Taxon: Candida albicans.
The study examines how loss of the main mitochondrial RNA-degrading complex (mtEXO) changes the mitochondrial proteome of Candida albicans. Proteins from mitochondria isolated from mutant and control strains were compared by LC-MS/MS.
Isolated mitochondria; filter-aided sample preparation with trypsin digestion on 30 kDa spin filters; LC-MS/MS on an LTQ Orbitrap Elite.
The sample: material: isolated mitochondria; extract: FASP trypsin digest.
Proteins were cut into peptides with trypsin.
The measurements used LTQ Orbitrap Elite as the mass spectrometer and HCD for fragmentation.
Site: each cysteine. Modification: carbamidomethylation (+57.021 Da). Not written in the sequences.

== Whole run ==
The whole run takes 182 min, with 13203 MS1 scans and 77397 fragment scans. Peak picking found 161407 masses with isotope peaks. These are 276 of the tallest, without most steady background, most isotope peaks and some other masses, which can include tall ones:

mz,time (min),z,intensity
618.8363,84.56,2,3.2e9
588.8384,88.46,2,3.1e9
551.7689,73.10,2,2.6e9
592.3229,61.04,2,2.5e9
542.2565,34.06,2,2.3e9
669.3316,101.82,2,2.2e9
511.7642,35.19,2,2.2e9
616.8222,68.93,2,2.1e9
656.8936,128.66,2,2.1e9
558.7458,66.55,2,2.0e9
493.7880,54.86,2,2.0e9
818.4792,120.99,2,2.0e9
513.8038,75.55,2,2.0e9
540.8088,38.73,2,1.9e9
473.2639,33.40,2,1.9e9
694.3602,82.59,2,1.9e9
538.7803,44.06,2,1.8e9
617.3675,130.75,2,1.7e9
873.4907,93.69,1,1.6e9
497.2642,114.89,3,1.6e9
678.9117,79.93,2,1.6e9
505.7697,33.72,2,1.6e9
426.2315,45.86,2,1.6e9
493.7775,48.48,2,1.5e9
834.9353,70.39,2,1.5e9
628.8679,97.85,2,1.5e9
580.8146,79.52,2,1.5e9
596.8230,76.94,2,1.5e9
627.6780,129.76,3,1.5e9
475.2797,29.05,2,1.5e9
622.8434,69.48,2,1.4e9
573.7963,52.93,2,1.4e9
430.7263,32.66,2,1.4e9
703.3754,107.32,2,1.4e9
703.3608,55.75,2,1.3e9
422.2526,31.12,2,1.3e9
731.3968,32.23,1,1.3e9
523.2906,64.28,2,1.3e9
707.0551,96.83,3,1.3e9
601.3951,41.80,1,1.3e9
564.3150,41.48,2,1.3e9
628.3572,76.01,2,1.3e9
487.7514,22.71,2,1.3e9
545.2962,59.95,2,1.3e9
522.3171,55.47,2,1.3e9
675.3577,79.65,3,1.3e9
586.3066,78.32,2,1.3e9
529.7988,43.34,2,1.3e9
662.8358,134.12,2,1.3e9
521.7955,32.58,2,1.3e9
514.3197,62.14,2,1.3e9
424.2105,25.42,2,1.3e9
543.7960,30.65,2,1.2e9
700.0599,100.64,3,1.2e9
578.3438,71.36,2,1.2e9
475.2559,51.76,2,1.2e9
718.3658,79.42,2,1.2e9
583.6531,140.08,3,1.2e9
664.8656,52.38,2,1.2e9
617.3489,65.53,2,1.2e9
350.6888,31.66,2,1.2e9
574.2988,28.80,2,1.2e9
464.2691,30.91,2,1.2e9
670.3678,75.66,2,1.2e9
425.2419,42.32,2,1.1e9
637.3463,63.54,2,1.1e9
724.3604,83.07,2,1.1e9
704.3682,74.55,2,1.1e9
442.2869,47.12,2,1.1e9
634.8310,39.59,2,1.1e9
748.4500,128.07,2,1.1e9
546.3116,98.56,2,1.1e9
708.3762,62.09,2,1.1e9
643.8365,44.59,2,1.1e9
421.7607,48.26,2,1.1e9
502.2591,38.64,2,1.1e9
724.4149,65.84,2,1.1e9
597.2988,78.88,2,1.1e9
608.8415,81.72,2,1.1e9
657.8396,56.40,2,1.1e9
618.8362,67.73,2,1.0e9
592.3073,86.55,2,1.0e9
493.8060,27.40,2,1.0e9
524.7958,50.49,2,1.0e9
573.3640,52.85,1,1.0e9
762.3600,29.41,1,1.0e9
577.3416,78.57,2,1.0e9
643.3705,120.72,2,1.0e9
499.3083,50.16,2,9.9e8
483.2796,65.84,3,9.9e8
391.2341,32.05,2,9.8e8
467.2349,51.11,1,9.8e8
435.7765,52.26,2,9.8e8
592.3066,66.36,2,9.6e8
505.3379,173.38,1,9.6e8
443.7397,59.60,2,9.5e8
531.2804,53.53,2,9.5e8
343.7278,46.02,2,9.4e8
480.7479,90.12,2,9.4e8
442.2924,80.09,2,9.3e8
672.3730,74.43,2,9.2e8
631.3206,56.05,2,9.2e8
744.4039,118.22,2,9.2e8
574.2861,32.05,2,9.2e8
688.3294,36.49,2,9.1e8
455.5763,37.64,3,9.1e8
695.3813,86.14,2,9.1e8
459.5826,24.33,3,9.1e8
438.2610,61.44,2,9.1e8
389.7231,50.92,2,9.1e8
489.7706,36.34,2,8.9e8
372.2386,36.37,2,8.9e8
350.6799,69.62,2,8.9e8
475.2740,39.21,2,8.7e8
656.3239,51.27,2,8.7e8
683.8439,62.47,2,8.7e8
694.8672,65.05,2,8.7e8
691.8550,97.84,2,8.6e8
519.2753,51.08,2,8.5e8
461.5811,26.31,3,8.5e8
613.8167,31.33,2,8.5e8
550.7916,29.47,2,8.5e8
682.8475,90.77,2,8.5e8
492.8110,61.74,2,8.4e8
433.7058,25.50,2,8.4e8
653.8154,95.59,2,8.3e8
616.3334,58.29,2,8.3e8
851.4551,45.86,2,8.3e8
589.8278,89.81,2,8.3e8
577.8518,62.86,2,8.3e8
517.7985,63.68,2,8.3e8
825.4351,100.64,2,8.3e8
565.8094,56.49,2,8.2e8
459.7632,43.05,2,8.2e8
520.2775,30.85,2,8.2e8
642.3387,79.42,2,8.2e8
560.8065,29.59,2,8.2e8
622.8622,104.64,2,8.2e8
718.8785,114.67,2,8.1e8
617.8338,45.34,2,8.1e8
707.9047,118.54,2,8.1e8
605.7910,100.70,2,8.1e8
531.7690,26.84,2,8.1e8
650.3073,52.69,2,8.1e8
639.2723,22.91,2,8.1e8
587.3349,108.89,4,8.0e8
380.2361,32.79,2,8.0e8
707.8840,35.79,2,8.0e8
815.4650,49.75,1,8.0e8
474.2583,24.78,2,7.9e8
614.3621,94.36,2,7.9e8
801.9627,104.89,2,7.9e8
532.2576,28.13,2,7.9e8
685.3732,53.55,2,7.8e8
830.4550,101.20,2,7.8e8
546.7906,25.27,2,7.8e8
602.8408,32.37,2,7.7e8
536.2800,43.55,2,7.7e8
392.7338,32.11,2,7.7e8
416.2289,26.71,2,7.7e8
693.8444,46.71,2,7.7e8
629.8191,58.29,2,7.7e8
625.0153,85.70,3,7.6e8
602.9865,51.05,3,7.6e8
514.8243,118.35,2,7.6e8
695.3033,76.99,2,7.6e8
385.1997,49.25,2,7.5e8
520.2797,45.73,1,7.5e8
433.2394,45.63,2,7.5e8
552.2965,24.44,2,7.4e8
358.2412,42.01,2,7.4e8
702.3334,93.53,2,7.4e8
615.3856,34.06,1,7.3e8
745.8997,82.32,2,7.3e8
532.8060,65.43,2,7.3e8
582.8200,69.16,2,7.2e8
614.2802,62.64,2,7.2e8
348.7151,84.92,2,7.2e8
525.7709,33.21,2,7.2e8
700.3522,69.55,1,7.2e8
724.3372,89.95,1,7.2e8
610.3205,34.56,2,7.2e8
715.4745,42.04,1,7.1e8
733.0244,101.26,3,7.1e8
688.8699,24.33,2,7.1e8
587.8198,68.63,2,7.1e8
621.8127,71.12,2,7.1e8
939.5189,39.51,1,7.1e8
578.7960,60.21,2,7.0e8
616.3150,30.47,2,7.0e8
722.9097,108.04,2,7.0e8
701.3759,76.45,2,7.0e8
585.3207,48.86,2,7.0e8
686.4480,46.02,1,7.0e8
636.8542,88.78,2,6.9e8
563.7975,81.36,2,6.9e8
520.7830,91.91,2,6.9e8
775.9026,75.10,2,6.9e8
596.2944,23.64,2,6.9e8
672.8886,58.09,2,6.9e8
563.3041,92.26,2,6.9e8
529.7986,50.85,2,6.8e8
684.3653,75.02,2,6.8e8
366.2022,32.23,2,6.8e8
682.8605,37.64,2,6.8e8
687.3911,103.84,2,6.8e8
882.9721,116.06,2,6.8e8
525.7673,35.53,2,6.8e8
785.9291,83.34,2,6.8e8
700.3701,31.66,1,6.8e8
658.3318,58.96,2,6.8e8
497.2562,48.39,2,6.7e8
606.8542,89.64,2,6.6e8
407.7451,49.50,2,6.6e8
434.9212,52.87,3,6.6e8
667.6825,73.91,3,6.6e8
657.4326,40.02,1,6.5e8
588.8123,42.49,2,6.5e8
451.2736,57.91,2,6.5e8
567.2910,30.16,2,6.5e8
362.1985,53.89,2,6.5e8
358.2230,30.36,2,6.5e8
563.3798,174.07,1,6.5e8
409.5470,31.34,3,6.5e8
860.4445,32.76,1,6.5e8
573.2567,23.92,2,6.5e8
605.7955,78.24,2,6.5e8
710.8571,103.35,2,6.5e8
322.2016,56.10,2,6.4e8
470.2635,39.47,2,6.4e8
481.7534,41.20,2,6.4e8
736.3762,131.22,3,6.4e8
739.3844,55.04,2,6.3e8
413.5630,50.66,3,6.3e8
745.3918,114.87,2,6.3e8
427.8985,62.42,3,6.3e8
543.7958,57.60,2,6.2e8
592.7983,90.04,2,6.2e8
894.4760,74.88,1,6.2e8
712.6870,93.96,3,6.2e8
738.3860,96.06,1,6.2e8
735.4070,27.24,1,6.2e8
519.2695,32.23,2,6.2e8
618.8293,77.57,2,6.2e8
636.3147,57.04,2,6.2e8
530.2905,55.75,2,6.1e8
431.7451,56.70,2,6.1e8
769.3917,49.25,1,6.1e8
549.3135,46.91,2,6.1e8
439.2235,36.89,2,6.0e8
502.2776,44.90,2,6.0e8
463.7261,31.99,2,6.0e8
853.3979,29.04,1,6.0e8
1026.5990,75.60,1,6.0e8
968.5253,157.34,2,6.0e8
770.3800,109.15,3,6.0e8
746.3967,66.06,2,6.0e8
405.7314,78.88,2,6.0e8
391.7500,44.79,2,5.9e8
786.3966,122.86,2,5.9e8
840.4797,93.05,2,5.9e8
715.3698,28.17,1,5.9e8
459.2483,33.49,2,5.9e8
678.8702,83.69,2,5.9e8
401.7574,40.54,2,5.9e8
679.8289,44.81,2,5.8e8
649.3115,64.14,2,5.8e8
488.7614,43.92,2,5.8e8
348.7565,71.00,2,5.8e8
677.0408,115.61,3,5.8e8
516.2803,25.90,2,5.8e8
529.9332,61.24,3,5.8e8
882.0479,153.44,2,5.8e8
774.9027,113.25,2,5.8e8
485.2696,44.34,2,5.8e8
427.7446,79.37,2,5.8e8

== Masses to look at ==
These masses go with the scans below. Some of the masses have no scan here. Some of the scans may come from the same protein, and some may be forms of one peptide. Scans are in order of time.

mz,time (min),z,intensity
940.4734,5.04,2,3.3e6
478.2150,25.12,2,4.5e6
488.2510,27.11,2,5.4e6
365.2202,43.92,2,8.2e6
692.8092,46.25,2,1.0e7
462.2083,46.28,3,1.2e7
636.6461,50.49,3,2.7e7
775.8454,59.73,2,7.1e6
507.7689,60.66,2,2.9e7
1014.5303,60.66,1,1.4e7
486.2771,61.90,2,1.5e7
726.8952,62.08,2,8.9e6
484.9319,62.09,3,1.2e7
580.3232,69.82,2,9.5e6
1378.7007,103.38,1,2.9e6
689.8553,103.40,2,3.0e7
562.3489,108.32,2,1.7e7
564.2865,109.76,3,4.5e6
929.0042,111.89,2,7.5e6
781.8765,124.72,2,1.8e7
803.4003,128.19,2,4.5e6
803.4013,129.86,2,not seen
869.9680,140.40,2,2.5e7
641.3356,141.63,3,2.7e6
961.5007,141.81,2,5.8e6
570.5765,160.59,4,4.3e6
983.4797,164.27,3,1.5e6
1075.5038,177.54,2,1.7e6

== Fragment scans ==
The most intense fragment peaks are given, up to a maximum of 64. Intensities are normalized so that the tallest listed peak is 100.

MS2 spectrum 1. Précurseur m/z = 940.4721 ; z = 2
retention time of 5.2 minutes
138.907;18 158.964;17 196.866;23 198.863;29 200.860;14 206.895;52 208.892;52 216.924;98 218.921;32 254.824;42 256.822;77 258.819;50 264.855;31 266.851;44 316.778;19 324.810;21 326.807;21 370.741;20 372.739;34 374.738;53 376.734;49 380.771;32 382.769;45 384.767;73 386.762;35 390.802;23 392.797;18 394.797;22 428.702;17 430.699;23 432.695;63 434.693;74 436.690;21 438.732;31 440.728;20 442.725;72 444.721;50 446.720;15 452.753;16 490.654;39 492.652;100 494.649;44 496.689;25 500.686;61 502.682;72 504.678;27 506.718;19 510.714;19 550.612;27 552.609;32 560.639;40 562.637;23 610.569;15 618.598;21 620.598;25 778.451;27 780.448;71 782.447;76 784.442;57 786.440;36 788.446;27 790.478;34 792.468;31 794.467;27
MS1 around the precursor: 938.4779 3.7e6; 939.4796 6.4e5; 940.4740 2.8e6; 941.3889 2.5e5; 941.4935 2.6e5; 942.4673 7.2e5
Assignments: no ion series assigned
Sequence: unassigned

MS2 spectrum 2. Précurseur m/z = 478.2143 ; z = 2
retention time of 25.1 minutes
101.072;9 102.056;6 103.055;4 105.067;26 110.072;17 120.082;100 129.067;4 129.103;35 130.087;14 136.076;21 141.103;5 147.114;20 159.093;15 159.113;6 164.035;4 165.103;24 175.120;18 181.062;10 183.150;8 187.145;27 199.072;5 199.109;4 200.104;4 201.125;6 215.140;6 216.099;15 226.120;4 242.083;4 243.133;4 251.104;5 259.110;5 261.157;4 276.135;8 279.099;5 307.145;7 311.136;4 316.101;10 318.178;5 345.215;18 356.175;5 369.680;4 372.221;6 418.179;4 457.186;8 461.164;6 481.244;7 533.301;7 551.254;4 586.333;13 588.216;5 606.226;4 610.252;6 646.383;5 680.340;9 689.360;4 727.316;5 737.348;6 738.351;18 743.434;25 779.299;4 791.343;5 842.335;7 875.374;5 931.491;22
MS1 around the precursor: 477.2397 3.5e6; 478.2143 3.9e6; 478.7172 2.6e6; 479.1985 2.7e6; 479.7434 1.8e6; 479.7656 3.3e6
Assignments:
- 147.11: y1
- 307.15: y2
- 727.32: y5
- 842.34: y6
- 129.10: y1-H2O
- 130.09: y1-NH3
- 418.18: y3-NH3
- 201.13: a2
- 101.07: imm Q
- 102.06: imm E
- 136.08: imm Y
Sequence: IDYEQCK
Estimated confidence: 90%
From: Regulator of cytoskeleton and endocytosis RVS161 (RVS161, Q5AFE4)

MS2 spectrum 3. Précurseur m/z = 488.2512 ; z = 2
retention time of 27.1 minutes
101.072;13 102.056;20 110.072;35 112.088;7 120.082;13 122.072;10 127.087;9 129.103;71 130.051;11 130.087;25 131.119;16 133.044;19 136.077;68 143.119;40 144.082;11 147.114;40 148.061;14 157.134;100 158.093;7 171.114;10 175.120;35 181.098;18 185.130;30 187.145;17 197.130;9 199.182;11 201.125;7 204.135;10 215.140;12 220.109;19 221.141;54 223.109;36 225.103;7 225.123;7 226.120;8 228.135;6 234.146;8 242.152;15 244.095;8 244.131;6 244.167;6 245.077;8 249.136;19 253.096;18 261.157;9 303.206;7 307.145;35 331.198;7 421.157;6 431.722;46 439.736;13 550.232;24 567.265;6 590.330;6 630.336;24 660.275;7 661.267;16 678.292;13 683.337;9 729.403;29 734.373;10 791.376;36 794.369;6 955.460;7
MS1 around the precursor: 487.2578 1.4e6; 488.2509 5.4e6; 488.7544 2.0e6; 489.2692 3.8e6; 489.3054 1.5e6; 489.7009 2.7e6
Assignments:
- 147.11: y1
- 307.15: y2
- 550.23: y4
- 678.29: y5
- 791.38: y6
- 185.13: b2
- 129.10: y1-H2O
- 130.09: y1-NH3
- 660.28: y5-H2O
- 661.27: y5-NH3
- 157.13: a2
- 101.07: imm Q
- 102.06: imm E
- 133.04: imm C(cam)
Sequence: AILQNECK
Estimated confidence: 99%
From: Uncharacterized protein (CAALFM_C701230CA, A0A1D8PQT1)

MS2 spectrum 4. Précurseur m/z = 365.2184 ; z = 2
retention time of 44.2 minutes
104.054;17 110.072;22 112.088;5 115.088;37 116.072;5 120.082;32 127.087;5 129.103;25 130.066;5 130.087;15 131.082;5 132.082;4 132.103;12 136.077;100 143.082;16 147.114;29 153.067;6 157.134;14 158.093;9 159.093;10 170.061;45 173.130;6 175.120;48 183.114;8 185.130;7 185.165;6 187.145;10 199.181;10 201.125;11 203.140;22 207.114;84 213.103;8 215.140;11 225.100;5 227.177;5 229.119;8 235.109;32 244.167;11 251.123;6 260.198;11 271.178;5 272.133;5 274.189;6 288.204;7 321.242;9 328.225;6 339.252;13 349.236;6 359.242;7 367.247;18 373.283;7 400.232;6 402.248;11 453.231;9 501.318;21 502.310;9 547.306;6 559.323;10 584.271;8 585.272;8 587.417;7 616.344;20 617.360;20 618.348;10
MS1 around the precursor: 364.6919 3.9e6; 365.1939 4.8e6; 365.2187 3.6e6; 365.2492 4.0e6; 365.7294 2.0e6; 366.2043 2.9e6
Assignments: no ion series assigned
Sequence: no reliable match

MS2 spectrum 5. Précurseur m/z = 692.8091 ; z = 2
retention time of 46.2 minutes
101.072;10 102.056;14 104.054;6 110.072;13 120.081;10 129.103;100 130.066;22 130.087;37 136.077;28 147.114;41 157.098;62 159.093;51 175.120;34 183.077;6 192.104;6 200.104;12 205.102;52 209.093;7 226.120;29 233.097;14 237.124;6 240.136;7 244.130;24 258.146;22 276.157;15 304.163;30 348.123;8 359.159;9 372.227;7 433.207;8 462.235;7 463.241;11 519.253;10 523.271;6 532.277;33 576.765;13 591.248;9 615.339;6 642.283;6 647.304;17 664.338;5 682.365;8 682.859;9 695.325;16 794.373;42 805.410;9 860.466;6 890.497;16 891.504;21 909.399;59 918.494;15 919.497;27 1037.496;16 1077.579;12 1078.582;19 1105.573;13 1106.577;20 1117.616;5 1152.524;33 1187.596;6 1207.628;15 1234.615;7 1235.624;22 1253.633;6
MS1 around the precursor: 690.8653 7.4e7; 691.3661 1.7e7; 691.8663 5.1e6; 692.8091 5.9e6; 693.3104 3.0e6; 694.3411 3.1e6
Assignments:
- 175.12: y1
- 304.16: y2
- 433.21: y3
- 532.28: y4
- 647.30: y5
- 794.37: y6
- 909.40: y7
- 1037.50: y8
- 519.25: y8++
- 1152.52: y9
- 576.77: y9++
- 642.28: y10++
- 233.10: b2
- 348.12: b3
- 591.25: b5
- 205.10: a2
- 359.16: int. DKD
- 102.06: imm E
- 104.05: imm M
- 120.08: imm F
Sequence: TMDKDFDVEER
Estimated confidence: 99%
From: Regulator of cytoskeleton and endocytosis RVS161 (RVS161, Q5AFE4)

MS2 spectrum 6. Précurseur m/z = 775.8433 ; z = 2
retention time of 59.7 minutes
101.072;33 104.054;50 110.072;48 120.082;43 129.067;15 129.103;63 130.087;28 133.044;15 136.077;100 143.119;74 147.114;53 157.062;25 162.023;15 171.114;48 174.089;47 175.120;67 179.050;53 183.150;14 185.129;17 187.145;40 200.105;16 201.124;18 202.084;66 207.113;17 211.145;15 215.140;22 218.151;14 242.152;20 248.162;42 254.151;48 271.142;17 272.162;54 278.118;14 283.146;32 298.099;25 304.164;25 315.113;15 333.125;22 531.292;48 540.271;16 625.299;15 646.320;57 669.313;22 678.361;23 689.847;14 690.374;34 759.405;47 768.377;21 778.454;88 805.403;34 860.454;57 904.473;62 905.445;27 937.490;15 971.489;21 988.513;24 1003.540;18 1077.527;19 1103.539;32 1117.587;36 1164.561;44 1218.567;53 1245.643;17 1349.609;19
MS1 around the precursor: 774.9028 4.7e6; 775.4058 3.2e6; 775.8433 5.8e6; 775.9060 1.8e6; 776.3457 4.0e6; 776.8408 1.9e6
Assignments:
- 175.12: y1
- 304.16: y2
- 531.29: y4
- 646.32: y5
- 759.41: y6
- 860.45: y7
- 988.51: y8
- 1103.54: y9
- 1218.57: y10
- 1349.61: y11
- 202.08: b2
- 333.13: b3
- 971.49: y8-NH3
- 315.11: b3-H2O
- 174.09: a2
- 101.07: imm Q
- 104.05: imm M
Sequence: NSMDDQTIDNIER
Estimated confidence: 99%
From: FG-nucleoporin (NUP159, A0A1D8PKV6)
Another precursor seems to contribute: GITISTAHVEYETK/2 at m/z 774.90, with y1 147.11, b2 171.11, y2 248.16, b3 272.16, y4 540.27, y5 669.31, y7 905.45, y9 1077.53, y10 1164.56

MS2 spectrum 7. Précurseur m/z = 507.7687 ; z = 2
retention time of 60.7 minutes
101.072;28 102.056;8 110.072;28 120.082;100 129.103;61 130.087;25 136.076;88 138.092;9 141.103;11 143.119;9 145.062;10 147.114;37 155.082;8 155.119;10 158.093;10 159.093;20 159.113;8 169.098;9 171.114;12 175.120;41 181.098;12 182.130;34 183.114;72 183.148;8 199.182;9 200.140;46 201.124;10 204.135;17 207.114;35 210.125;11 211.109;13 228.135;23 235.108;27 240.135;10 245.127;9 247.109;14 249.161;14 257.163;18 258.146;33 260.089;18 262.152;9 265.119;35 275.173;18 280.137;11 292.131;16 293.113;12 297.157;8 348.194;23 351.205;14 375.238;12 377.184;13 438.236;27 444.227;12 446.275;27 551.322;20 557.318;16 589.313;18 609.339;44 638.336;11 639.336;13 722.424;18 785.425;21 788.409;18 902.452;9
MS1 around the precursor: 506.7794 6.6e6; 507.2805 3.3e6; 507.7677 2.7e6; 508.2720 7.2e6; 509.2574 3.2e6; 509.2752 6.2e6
Assignments:
- 175.12: y1
- 262.15: y2
- 375.24: y3
- 446.28: y4
- 609.34: y5
- 722.42: y6
- 293.11: b2
- 158.09: y1-NH3
- 245.13: y2-NH3
- 102.06: a1
- 265.12: a2
- 348.19: int. IYA
- 136.08: imm Y
Sequence: EYIYAISR
Estimated confidence: 99%
From: Svp26p (CAALFM_C111600WA, A0A1D8PF69)

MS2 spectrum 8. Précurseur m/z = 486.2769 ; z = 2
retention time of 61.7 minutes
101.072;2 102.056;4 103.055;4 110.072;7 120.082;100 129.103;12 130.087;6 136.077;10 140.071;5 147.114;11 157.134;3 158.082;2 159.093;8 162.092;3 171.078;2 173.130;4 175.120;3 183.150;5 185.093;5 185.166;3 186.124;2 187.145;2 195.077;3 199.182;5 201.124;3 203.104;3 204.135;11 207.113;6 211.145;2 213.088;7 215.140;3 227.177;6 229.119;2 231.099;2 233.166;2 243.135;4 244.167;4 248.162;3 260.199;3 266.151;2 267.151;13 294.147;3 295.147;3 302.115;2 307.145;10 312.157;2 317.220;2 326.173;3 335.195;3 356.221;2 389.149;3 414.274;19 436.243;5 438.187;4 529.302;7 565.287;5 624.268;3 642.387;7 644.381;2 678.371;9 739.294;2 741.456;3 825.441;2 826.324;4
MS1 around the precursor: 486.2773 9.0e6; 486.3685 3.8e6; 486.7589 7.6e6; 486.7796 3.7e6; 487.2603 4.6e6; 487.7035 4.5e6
Assignments:
- 147.11: y1
- 204.14: y2
- 317.22: y3
- 414.27: y4
- 529.30: y5
- 642.39: y6
- 741.46: y7
- 231.10: b2
- 825.44: b8
- 129.10: y1-H2O
- 130.09: y1-NH3
- 186.12: y2-H2O
- 213.09: b2-H2O
- 312.16: b3-H2O
- 102.06: a1
- 203.10: a2
- 326.17: int. LDP
Sequence: ETVLDPIGK
Estimated confidence: 99%
From: Regulator of cytoskeleton and endocytosis RVS161 (RVS161, Q5AFE4)
Another precursor seems to contribute: FFIETSTK/2 at m/z 486.76, with y2 248.16, b2 295.15, y3 335.20, y4 436.24, y5 565.29, y6 678.37

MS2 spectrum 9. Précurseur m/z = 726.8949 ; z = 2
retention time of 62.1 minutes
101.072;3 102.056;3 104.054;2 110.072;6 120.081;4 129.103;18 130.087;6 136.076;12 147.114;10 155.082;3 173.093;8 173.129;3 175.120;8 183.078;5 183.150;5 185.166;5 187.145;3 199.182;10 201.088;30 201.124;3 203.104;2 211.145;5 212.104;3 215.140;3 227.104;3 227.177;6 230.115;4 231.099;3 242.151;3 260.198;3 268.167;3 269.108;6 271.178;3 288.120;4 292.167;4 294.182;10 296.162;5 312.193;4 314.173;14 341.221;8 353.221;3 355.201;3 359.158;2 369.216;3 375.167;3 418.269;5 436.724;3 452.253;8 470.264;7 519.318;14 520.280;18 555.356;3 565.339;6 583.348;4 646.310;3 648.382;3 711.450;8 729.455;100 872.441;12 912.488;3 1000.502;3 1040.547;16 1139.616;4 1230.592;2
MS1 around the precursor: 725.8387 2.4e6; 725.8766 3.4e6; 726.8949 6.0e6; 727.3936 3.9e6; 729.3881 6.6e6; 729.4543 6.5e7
Assignments:
- 147.11: y1
- 294.18: y2
- 520.28: y4
- 648.38: y5
- 912.49: y7
- 1040.55: y9
- 1139.62: y10
- 201.09: b2
- 314.17: b3
- 470.26: b5
- 129.10: y1-H2O
- 130.09: y1-NH3
- 183.08: b2-H2O
- 296.16: b3-H2O
- 452.25: b5-H2O
- 102.06: a1
- 173.09: a2
- 212.10: int. GAT-H2O
- 230.12: int. GAT
- 341.22: int. ALVG
- 355.20: int. KPE
- 120.08: imm F
- 136.08: imm Y
Sequence: EALVGATYKPEFK
Estimated confidence: 99%
From: Coatomer subunit alpha (CAALFM_C301720CA, A0A1D8PJB0)

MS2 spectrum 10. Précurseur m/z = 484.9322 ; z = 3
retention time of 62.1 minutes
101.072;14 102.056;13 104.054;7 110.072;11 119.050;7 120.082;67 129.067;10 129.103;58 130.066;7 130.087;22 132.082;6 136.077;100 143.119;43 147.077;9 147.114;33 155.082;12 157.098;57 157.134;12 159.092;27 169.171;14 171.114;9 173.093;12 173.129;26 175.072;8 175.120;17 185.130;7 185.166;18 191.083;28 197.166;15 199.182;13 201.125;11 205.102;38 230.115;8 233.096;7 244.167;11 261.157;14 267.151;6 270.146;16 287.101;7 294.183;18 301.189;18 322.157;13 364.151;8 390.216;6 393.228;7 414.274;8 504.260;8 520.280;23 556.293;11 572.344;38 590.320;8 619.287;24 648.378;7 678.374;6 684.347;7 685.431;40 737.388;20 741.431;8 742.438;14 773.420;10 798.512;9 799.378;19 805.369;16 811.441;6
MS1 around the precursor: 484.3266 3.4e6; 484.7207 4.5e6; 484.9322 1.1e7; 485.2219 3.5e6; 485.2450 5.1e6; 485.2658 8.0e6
Same neutral mass as scan 9, at another charge and at about the same time. Shared peaks include that scan's y1, y2, y4 and y5.
Assignments:
- 147.11: y1
- 294.18: y2
- 520.28: y4
- 648.38: y5
- 811.44: y6
- 129.10: y1-H2O
- 130.09: y1-NH3
- 102.06: a1
- 173.09: a2
- 230.12: int. GAT
- 120.08: imm F
- 136.08: imm Y
Sequence: EALVGATYKPEFK
Estimated confidence: 90%
From: Coatomer subunit alpha (CAALFM_C301720CA, A0A1D8PJB0)
Another precursor seems to contribute: YWDNGWK/2 at m/z 484.72, with y3 390.22, y4 504.26, y5 619.29, y6 805.37

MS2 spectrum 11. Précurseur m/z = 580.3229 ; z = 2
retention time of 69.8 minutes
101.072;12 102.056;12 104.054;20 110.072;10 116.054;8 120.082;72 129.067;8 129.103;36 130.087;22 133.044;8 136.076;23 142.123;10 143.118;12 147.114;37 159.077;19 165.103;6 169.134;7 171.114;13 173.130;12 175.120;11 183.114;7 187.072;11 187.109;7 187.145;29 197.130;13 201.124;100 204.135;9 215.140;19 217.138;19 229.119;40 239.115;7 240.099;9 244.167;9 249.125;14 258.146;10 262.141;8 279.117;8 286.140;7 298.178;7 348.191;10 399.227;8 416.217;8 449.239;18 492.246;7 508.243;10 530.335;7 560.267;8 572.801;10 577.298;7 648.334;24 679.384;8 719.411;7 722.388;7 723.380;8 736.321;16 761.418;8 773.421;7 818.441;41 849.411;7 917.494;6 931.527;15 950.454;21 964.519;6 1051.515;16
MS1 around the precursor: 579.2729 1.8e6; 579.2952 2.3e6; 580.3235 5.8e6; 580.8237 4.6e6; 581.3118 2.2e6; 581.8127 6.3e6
Assignments:
- 147.11: y1
- 204.14: y2
- 348.19: y4
- 449.24: y5
- 577.30: y6
- 648.33: y7
- 761.42: y8
- 818.44: y9
- 931.53: y10
- 229.12: b2
- 399.23: b4
- 129.10: y1-H2O
- 130.09: y1-NH3
- 187.11: y2-NH3
- 560.27: y6-NH3
- 201.12: a2
- 101.07: imm Q
Sequence: DIIGLAQTGSGK
Estimated confidence: 99%
From: ATP-dependent rRNA helicase RRP3 (RRP3, Q5ACU6)

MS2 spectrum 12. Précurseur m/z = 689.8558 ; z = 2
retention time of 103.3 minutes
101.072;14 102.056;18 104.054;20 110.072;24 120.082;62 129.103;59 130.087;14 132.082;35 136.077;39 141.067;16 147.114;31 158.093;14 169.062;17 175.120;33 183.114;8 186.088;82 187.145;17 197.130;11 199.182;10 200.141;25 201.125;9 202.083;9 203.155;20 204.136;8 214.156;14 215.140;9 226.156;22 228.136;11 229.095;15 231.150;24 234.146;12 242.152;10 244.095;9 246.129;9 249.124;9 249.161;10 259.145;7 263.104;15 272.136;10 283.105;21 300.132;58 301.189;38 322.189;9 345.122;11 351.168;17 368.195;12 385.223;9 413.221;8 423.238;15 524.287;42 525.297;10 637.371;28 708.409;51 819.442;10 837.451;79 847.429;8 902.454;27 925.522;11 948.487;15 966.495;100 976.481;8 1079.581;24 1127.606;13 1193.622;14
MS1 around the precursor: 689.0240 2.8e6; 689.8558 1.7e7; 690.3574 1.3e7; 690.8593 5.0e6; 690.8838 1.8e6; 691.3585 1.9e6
Assignments:
- 175.12: y1
- 322.19: y2
- 423.24: y3
- 524.29: y4
- 637.37: y5
- 708.41: y6
- 837.45: y7
- 966.50: y8
- 1079.58: y9
- 1193.62: y10
- 186.09: b2
- 300.13: b3
- 413.22: b4
- 819.44: y7-H2O
- 948.49: y8-H2O
- 169.06: b2-NH3
- 283.11: b3-NH3
- 158.09: a2
- 272.14: a3
- 385.22: a4
- 187.15: int. IT-CO
- 197.13: int. IT-H2O
- 200.14: int. NL-CO
- 215.14: int. IT
- 228.14: int. NL
- 229.10: int. NN
- 249.12: int. TF
- 102.06: imm E
- 120.08: imm F
Sequence: ANNLEEAITTFR
Estimated confidence: 99%
From: Coatomer subunit alpha (CAALFM_C301720CA, A0A1D8PJB0)

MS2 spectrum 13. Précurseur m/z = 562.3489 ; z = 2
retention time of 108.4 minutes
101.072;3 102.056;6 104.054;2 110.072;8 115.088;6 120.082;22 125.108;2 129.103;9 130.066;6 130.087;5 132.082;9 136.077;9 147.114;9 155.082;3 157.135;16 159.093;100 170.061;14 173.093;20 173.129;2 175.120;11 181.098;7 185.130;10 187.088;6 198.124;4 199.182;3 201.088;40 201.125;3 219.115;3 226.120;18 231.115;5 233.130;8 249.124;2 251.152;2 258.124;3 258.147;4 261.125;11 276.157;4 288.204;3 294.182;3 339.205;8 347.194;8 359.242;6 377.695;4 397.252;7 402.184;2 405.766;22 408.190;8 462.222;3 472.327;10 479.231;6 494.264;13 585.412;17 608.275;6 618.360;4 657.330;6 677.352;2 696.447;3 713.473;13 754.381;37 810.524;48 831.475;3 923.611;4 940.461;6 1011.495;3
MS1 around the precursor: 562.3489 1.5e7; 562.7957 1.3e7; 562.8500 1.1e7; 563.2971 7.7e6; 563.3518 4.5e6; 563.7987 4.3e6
Assignments:
- 175.12: y1
- 288.20: y2
- 359.24: y3
- 472.33: y4
- 585.41: y5
- 713.47: y6
- 810.52: y7
- 405.77: y7++
- 923.61: y8
- 201.09: b2
- 696.45: y6-NH3
- 397.25: y7-NH3++
- 173.09: a2
- 339.21: int. LPQ
- 101.07: imm Q
- 102.06: imm E
Sequence: AELPQLIALR
Estimated confidence: 99%
From: Regulator of cytoskeleton and endocytosis RVS161 (RVS161, Q5AFE4)
Another precursor seems to contribute: LAWPYFAEK/2 at m/z 562.80, with y1 147.11, b2 185.13, y2 276.16, y3 347.19, y4 494.26, y5 657.33, y6 754.38, y7 940.46, y8 1011.50

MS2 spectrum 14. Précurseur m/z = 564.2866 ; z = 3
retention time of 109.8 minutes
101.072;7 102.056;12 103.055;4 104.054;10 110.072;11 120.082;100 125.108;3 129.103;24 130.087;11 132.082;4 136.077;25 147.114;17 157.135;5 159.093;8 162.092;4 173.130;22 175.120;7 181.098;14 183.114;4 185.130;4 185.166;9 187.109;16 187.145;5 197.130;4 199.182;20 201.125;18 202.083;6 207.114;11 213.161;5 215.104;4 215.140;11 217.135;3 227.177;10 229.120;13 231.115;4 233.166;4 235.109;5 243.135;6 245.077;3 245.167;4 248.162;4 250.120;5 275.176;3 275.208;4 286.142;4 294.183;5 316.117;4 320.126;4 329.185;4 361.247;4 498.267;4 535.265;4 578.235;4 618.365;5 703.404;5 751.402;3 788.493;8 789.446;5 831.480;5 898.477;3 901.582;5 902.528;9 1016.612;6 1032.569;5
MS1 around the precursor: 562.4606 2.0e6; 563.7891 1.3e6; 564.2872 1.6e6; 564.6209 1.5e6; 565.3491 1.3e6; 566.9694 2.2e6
Assignments:
- 147.11: y1
- 275.21: y2
- 703.40: y6
- 1032.57: y9
- 235.11: b2
- 129.10: y1-H2O
- 130.09: y1-NH3
- 207.11: a2
- 316.12: int. DEA
- 102.06: imm E
- 120.08: imm F
- 136.08: imm Y
Sequence: FSNYFSEIDEAIKK
Estimated confidence: 90%
From: Regulator of cytoskeleton and endocytosis RVS161 (RVS161, Q5AFE4)

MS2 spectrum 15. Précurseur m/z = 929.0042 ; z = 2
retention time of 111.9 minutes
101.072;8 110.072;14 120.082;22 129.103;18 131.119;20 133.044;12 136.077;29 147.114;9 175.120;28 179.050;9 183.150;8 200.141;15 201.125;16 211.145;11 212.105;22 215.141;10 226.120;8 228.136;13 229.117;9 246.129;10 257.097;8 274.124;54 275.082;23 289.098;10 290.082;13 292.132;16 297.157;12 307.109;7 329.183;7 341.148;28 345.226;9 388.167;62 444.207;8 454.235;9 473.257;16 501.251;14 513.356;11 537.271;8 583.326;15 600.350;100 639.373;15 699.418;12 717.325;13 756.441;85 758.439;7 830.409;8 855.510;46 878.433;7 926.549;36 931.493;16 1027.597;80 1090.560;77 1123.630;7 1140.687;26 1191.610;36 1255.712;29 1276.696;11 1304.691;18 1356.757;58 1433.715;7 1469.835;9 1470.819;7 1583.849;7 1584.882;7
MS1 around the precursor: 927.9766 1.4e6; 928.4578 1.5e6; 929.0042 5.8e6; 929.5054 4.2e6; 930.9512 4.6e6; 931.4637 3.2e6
Assignments:
- 175.12: y1
- 345.23: y3
- 600.35: y6
- 699.42: y7
- 756.44: y8
- 855.51: y9
- 926.55: y10
- 1027.60: y11
- 1140.69: y12
- 1255.71: y13
- 1356.76: y14
- 1469.84: y15
- 274.12: b2
- 388.17: b3
- 501.25: b4
- 717.33: b6
- 830.41: b7
- 583.33: y6-NH3
- 246.13: a2
- 473.26: a4
- 200.14: int. NI-CO
- 215.14: int. IT
- 228.14: int. NI
- 275.08: int. CN
- 329.18: int. NIT
- 133.04: imm C(cam)
Sequence: LCNITDITAVGVPASGLR
Estimated confidence: 99%
From: Coatomer subunit alpha (CAALFM_C301720CA, A0A1D8PJB0)

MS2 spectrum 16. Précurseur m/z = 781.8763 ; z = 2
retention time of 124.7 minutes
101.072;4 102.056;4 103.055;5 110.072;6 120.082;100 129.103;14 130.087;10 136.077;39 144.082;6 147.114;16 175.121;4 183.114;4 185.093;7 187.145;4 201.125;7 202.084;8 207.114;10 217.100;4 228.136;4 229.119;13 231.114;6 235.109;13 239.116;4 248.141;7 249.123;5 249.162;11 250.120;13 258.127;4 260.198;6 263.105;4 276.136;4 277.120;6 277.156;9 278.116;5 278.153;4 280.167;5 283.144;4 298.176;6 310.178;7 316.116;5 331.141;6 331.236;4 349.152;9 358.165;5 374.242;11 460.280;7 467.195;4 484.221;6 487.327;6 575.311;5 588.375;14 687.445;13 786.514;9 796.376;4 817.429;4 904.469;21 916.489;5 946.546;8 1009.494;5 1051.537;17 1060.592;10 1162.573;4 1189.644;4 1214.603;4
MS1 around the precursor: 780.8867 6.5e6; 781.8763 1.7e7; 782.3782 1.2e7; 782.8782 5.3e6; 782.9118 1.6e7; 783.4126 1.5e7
Relative to scan 14, this peptide measures about 128.10 Da lighter. Recurring here: that scan's b2 and y1. Shifted by that mass: that scan's y6 to 575.31 (y5 here), y9 to 904.47 (y8 here).
Assignments:
- 147.11: y1
- 260.20: y2
- 331.24: y3
- 460.28: y4
- 575.31: y5
- 817.43: y7
- 904.47: y8
- 1051.54: y9
- 1214.60: y10
- 235.11: b2
- 349.15: b3
- 129.10: y1-H2O
- 130.09: y1-NH3
- 217.10: b2-H2O
- 331.14: b3-H2O
- 207.11: a2
- 201.13: int. ID-CO
- 202.08: int. SN
- 229.12: int. ID
- 250.12: int. NY-CO
- 278.12: int. NY
- 316.12: int. DEA
- 358.17: int. EID
- 102.06: imm E
- 120.08: imm F
- 136.08: imm Y
Sequence: FSNYFSEIDEAIK
Estimated confidence: 99%
From: Regulator of cytoskeleton and endocytosis RVS161 (RVS161, Q5AFE4)

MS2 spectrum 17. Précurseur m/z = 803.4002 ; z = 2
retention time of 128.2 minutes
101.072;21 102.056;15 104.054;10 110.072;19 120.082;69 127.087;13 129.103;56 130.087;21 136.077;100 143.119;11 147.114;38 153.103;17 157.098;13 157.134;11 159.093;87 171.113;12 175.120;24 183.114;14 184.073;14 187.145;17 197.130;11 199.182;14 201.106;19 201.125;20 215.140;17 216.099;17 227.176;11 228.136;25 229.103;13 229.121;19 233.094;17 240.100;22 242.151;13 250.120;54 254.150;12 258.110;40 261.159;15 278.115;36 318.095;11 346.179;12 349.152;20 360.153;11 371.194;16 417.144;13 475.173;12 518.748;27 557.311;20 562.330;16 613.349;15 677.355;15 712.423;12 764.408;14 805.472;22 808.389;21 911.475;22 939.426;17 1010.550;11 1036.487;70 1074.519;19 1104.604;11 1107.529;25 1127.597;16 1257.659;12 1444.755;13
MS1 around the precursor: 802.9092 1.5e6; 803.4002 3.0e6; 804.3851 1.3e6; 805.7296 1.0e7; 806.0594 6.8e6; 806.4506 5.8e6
Assignments:
- 147.11: y1
- 1257.66: y11
- 278.12: b2
- 349.15: b3
- 129.10: y1-H2O
- 130.09: y1-NH3
- 613.35: y5-H2O
- 250.12: a2
- 102.06: imm E
- 120.08: imm F
- 136.08: imm Y
Sequence: NYASASYFAEELLK
Estimated confidence: 60%
From: Coatomer subunit alpha (CAALFM_C301720CA, A0A1D8PJB0), if the peptide is right

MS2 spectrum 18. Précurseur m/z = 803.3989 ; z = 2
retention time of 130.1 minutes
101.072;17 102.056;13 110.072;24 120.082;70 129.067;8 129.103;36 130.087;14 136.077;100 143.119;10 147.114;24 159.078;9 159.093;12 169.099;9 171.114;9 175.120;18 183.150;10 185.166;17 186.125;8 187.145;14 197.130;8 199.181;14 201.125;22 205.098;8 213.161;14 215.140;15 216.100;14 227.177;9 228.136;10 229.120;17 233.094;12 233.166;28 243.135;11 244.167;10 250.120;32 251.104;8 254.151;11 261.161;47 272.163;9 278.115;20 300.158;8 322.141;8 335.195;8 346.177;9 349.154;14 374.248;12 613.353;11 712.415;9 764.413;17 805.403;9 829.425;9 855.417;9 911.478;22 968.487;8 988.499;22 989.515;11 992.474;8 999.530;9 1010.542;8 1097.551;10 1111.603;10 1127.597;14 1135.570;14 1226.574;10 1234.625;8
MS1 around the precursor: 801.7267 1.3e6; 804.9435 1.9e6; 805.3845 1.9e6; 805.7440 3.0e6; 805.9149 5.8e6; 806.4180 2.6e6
Assignments:
- 147.11: y1
- 278.12: b2
- 349.15: b3
- 129.10: y1-H2O
- 130.09: y1-NH3
- 613.35: y5-H2O
- 250.12: a2
- 322.14: int. YAS
- 102.06: imm E
- 120.08: imm F
- 136.08: imm Y
Sequence: NYASASYFAEELLK
Estimated confidence: 60%
From: Coatomer subunit alpha (CAALFM_C301720CA, A0A1D8PJB0), if the peptide is right

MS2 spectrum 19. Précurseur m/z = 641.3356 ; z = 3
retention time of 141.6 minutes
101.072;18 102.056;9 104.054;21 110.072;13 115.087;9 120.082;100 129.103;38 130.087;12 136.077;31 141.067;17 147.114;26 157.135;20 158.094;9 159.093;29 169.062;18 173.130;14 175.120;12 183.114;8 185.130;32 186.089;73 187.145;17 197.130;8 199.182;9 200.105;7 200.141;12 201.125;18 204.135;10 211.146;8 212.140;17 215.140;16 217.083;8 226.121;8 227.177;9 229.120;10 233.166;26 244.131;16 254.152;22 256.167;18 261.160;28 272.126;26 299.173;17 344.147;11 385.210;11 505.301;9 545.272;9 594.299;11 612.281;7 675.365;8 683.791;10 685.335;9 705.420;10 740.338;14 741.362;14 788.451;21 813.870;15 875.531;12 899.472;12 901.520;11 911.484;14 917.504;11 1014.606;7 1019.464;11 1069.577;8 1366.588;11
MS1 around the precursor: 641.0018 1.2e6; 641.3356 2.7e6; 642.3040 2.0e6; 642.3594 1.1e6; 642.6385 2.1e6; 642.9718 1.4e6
Assignments:
- 147.11: y1
- 204.14: y2
- 505.30: y5
- 705.42: y7
- 875.53: y9
- 229.12: b2
- 344.15: b3
- 129.10: y1-H2O
- 130.09: y1-NH3
- 201.13: a2
- 101.07: imm Q
- 104.05: imm M
Sequence: IDDMLAQMQGLSITSLGK picked at isotope +1
Estimated confidence: 90%
From: Regulator of cytoskeleton and endocytosis RVS161 (RVS161, Q5AFE4)

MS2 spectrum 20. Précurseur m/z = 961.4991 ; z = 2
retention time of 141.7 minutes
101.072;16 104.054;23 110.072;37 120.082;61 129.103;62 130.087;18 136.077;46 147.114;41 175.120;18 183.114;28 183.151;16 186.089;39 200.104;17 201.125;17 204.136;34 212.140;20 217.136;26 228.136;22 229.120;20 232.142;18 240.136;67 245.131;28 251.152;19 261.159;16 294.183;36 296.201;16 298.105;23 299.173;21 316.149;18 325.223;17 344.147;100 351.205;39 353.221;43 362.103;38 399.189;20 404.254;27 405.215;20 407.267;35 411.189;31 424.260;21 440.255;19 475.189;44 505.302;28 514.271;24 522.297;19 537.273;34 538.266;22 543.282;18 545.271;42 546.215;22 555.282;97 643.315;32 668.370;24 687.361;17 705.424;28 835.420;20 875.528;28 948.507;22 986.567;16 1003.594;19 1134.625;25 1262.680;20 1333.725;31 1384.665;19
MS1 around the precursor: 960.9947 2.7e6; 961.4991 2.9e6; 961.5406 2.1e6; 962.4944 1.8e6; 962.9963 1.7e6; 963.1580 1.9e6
Assignments:
- 147.11: y1
- 204.14: y2
- 404.25: y4
- 505.30: y5
- 705.42: y7
- 875.53: y9
- 1003.59: y10
- 1134.63: y11
- 1262.68: y12
- 1333.73: y13
- 229.12: b2
- 344.15: b3
- 475.19: b4
- 129.10: y1-H2O
- 130.09: y1-NH3
- 986.57: y10-NH3
- 201.13: a2
- 299.17: int. QGL
- 362.10: int. DDM
- 101.07: imm Q
- 104.05: imm M
Sequence: IDDMLAQMQGLSITSLGK picked at isotope +1
Estimated confidence: 99%
From: Regulator of cytoskeleton and endocytosis RVS161 (RVS161, Q5AFE4)

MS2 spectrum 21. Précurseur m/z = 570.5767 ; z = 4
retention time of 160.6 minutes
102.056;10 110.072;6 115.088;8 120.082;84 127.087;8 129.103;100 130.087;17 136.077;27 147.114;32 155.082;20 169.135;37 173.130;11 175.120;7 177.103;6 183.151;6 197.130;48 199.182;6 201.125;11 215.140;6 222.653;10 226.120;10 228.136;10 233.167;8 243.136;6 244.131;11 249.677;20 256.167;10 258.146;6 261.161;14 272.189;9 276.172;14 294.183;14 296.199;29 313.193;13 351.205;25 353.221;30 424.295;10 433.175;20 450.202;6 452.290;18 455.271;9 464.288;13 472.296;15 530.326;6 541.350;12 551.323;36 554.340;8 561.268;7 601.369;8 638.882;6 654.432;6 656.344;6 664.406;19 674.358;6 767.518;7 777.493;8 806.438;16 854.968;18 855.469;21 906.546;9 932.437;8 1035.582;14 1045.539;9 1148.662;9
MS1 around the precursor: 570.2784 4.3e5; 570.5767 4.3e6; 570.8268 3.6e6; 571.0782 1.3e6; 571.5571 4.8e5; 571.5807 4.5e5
Assignments:
- 147.11: y1
- 294.18: y2
- 351.21: y3
- 464.29: y4
- 551.32: y5
- 664.41: y6
- 777.49: y7
- 1035.58: y9
- 1148.66: y10
- 638.88: y11++
- 806.44: y14++
- 854.97: y15++
- 276.17: b2
- 472.30: b4
- 129.10: y1-H2O
- 130.09: y1-NH3
- 455.27: b4-NH3
- 228.14: b4-NH3++
- 554.34: b5-NH3
- 258.15: int. SLG
- 296.20: int. PVV
- 353.22: int. VVPG
- 424.30: int. KPVV
- 433.18: int. PGYD
- 561.27: int. PGYDK
- 674.36: int. PGYDKL
- 102.06: imm E
- 120.08: imm F
- 136.08: imm Y
- 855.47: y15++ M+1
Sequence: FKPVVPGYDKLEELLSLGFK
Estimated confidence: 99%
From: Coatomer subunit alpha (CAALFM_C301720CA, A0A1D8PJB0)

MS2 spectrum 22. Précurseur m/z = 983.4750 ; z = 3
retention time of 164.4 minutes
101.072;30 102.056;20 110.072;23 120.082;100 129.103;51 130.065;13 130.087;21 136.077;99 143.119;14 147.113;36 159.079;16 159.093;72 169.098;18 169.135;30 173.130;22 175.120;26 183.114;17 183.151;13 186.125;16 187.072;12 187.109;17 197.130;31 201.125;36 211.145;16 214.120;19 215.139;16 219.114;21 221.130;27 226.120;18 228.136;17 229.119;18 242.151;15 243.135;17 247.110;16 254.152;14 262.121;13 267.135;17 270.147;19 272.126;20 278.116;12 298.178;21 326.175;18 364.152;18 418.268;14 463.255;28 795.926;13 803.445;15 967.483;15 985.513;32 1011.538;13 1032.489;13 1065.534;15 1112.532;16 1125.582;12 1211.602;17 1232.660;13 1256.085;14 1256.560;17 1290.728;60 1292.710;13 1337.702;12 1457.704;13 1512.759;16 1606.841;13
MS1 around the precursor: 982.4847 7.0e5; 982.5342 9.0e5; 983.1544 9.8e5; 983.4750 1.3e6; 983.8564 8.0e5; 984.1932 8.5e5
Assignments: no ion series assigned
Sequence: unknown

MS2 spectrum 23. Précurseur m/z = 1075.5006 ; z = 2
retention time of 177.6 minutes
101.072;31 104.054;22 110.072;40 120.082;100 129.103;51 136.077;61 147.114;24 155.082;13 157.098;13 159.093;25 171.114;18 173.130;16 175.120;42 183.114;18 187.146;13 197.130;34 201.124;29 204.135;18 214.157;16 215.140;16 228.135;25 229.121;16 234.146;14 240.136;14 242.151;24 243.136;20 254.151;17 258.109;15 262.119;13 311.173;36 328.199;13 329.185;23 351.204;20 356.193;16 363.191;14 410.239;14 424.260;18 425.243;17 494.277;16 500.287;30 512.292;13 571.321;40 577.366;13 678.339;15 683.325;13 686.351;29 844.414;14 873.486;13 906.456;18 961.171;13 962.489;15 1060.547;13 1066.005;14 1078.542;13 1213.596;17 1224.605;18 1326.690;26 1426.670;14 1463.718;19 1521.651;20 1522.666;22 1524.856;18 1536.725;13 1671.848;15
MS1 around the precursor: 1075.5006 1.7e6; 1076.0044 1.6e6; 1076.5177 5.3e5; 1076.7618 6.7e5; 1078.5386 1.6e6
Assignments: no ion series assigned
Sequence: unassigned

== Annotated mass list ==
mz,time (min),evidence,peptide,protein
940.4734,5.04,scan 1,unlabelled,-
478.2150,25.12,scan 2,IDYEQCK,RVS161
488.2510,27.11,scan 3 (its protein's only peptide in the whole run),AILQNECK,Uncharacterized protein (A0A1D8PQT1) (rests on one peptide)
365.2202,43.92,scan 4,unlabelled,-
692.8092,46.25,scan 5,TMDKDFDVEER,RVS161
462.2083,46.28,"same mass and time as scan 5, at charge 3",TMDKDFDVEER,RVS161
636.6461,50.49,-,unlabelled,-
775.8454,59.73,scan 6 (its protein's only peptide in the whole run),NSMDDQTIDNIER,NUP159 (rests on one peptide)
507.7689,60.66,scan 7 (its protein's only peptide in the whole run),EYIYAISR,Svp26p (A0A1D8PF69) (rests on one peptide)
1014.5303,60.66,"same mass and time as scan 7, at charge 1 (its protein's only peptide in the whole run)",EYIYAISR,Svp26p (A0A1D8PF69) (rests on one peptide)
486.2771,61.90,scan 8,ETVLDPIGK,RVS161
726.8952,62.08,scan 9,EALVGATYKPEFK,Coatomer subunit alpha (A0A1D8PJB0)
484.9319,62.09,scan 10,EALVGATYKPEFK,Coatomer subunit alpha (A0A1D8PJB0)
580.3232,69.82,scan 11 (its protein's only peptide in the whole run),DIIGLAQTGSGK,RRP3 (rests on one peptide)
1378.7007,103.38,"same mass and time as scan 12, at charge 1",ANNLEEAITTFR,Coatomer subunit alpha (A0A1D8PJB0)
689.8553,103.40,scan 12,ANNLEEAITTFR,Coatomer subunit alpha (A0A1D8PJB0)
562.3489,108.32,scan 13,AELPQLIALR,RVS161
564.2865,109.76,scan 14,FSNYFSEIDEAIKK,RVS161
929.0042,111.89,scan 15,LCNITDITAVGVPASGLR,Coatomer subunit alpha (A0A1D8PJB0)
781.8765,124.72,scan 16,FSNYFSEIDEAIK,RVS161
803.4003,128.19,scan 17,NYASASYFAEELLK (uncertain),"Coatomer subunit alpha (A0A1D8PJB0), if the peptide is right"
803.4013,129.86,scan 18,NYASASYFAEELLK (uncertain),"Coatomer subunit alpha (A0A1D8PJB0), if the peptide is right"
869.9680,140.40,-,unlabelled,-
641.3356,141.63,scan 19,IDDMLAQMQGLSITSLGK picked at isotope +1,RVS161
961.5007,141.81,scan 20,IDDMLAQMQGLSITSLGK picked at isotope +1,RVS161
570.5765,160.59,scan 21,FKPVVPGYDKLEELLSLGFK,Coatomer subunit alpha (A0A1D8PJB0)
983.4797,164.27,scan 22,unlabelled,-
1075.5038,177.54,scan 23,unlabelled,-

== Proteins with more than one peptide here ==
- Scans 2, 5, 8, 13, 14, 16, 19 and 20: 7 peptides of Regulator of cytoskeleton and endocytosis RVS161 (RVS161, Q5AFE4). These scans cover residues 25-35, 114-136, 142-148, 188-197 and 247-264 of its 264 residues.
- Scans 9, 10, 12, 15 and 21: 4 peptides of Coatomer subunit alpha (CAALFM_C301720CA, A0A1D8PJB0). These scans cover residues 999-1018, 1022-1033, 1186-1198 and 1201-1218 of its 1221 residues. Scans 17 and 18 may belong here too.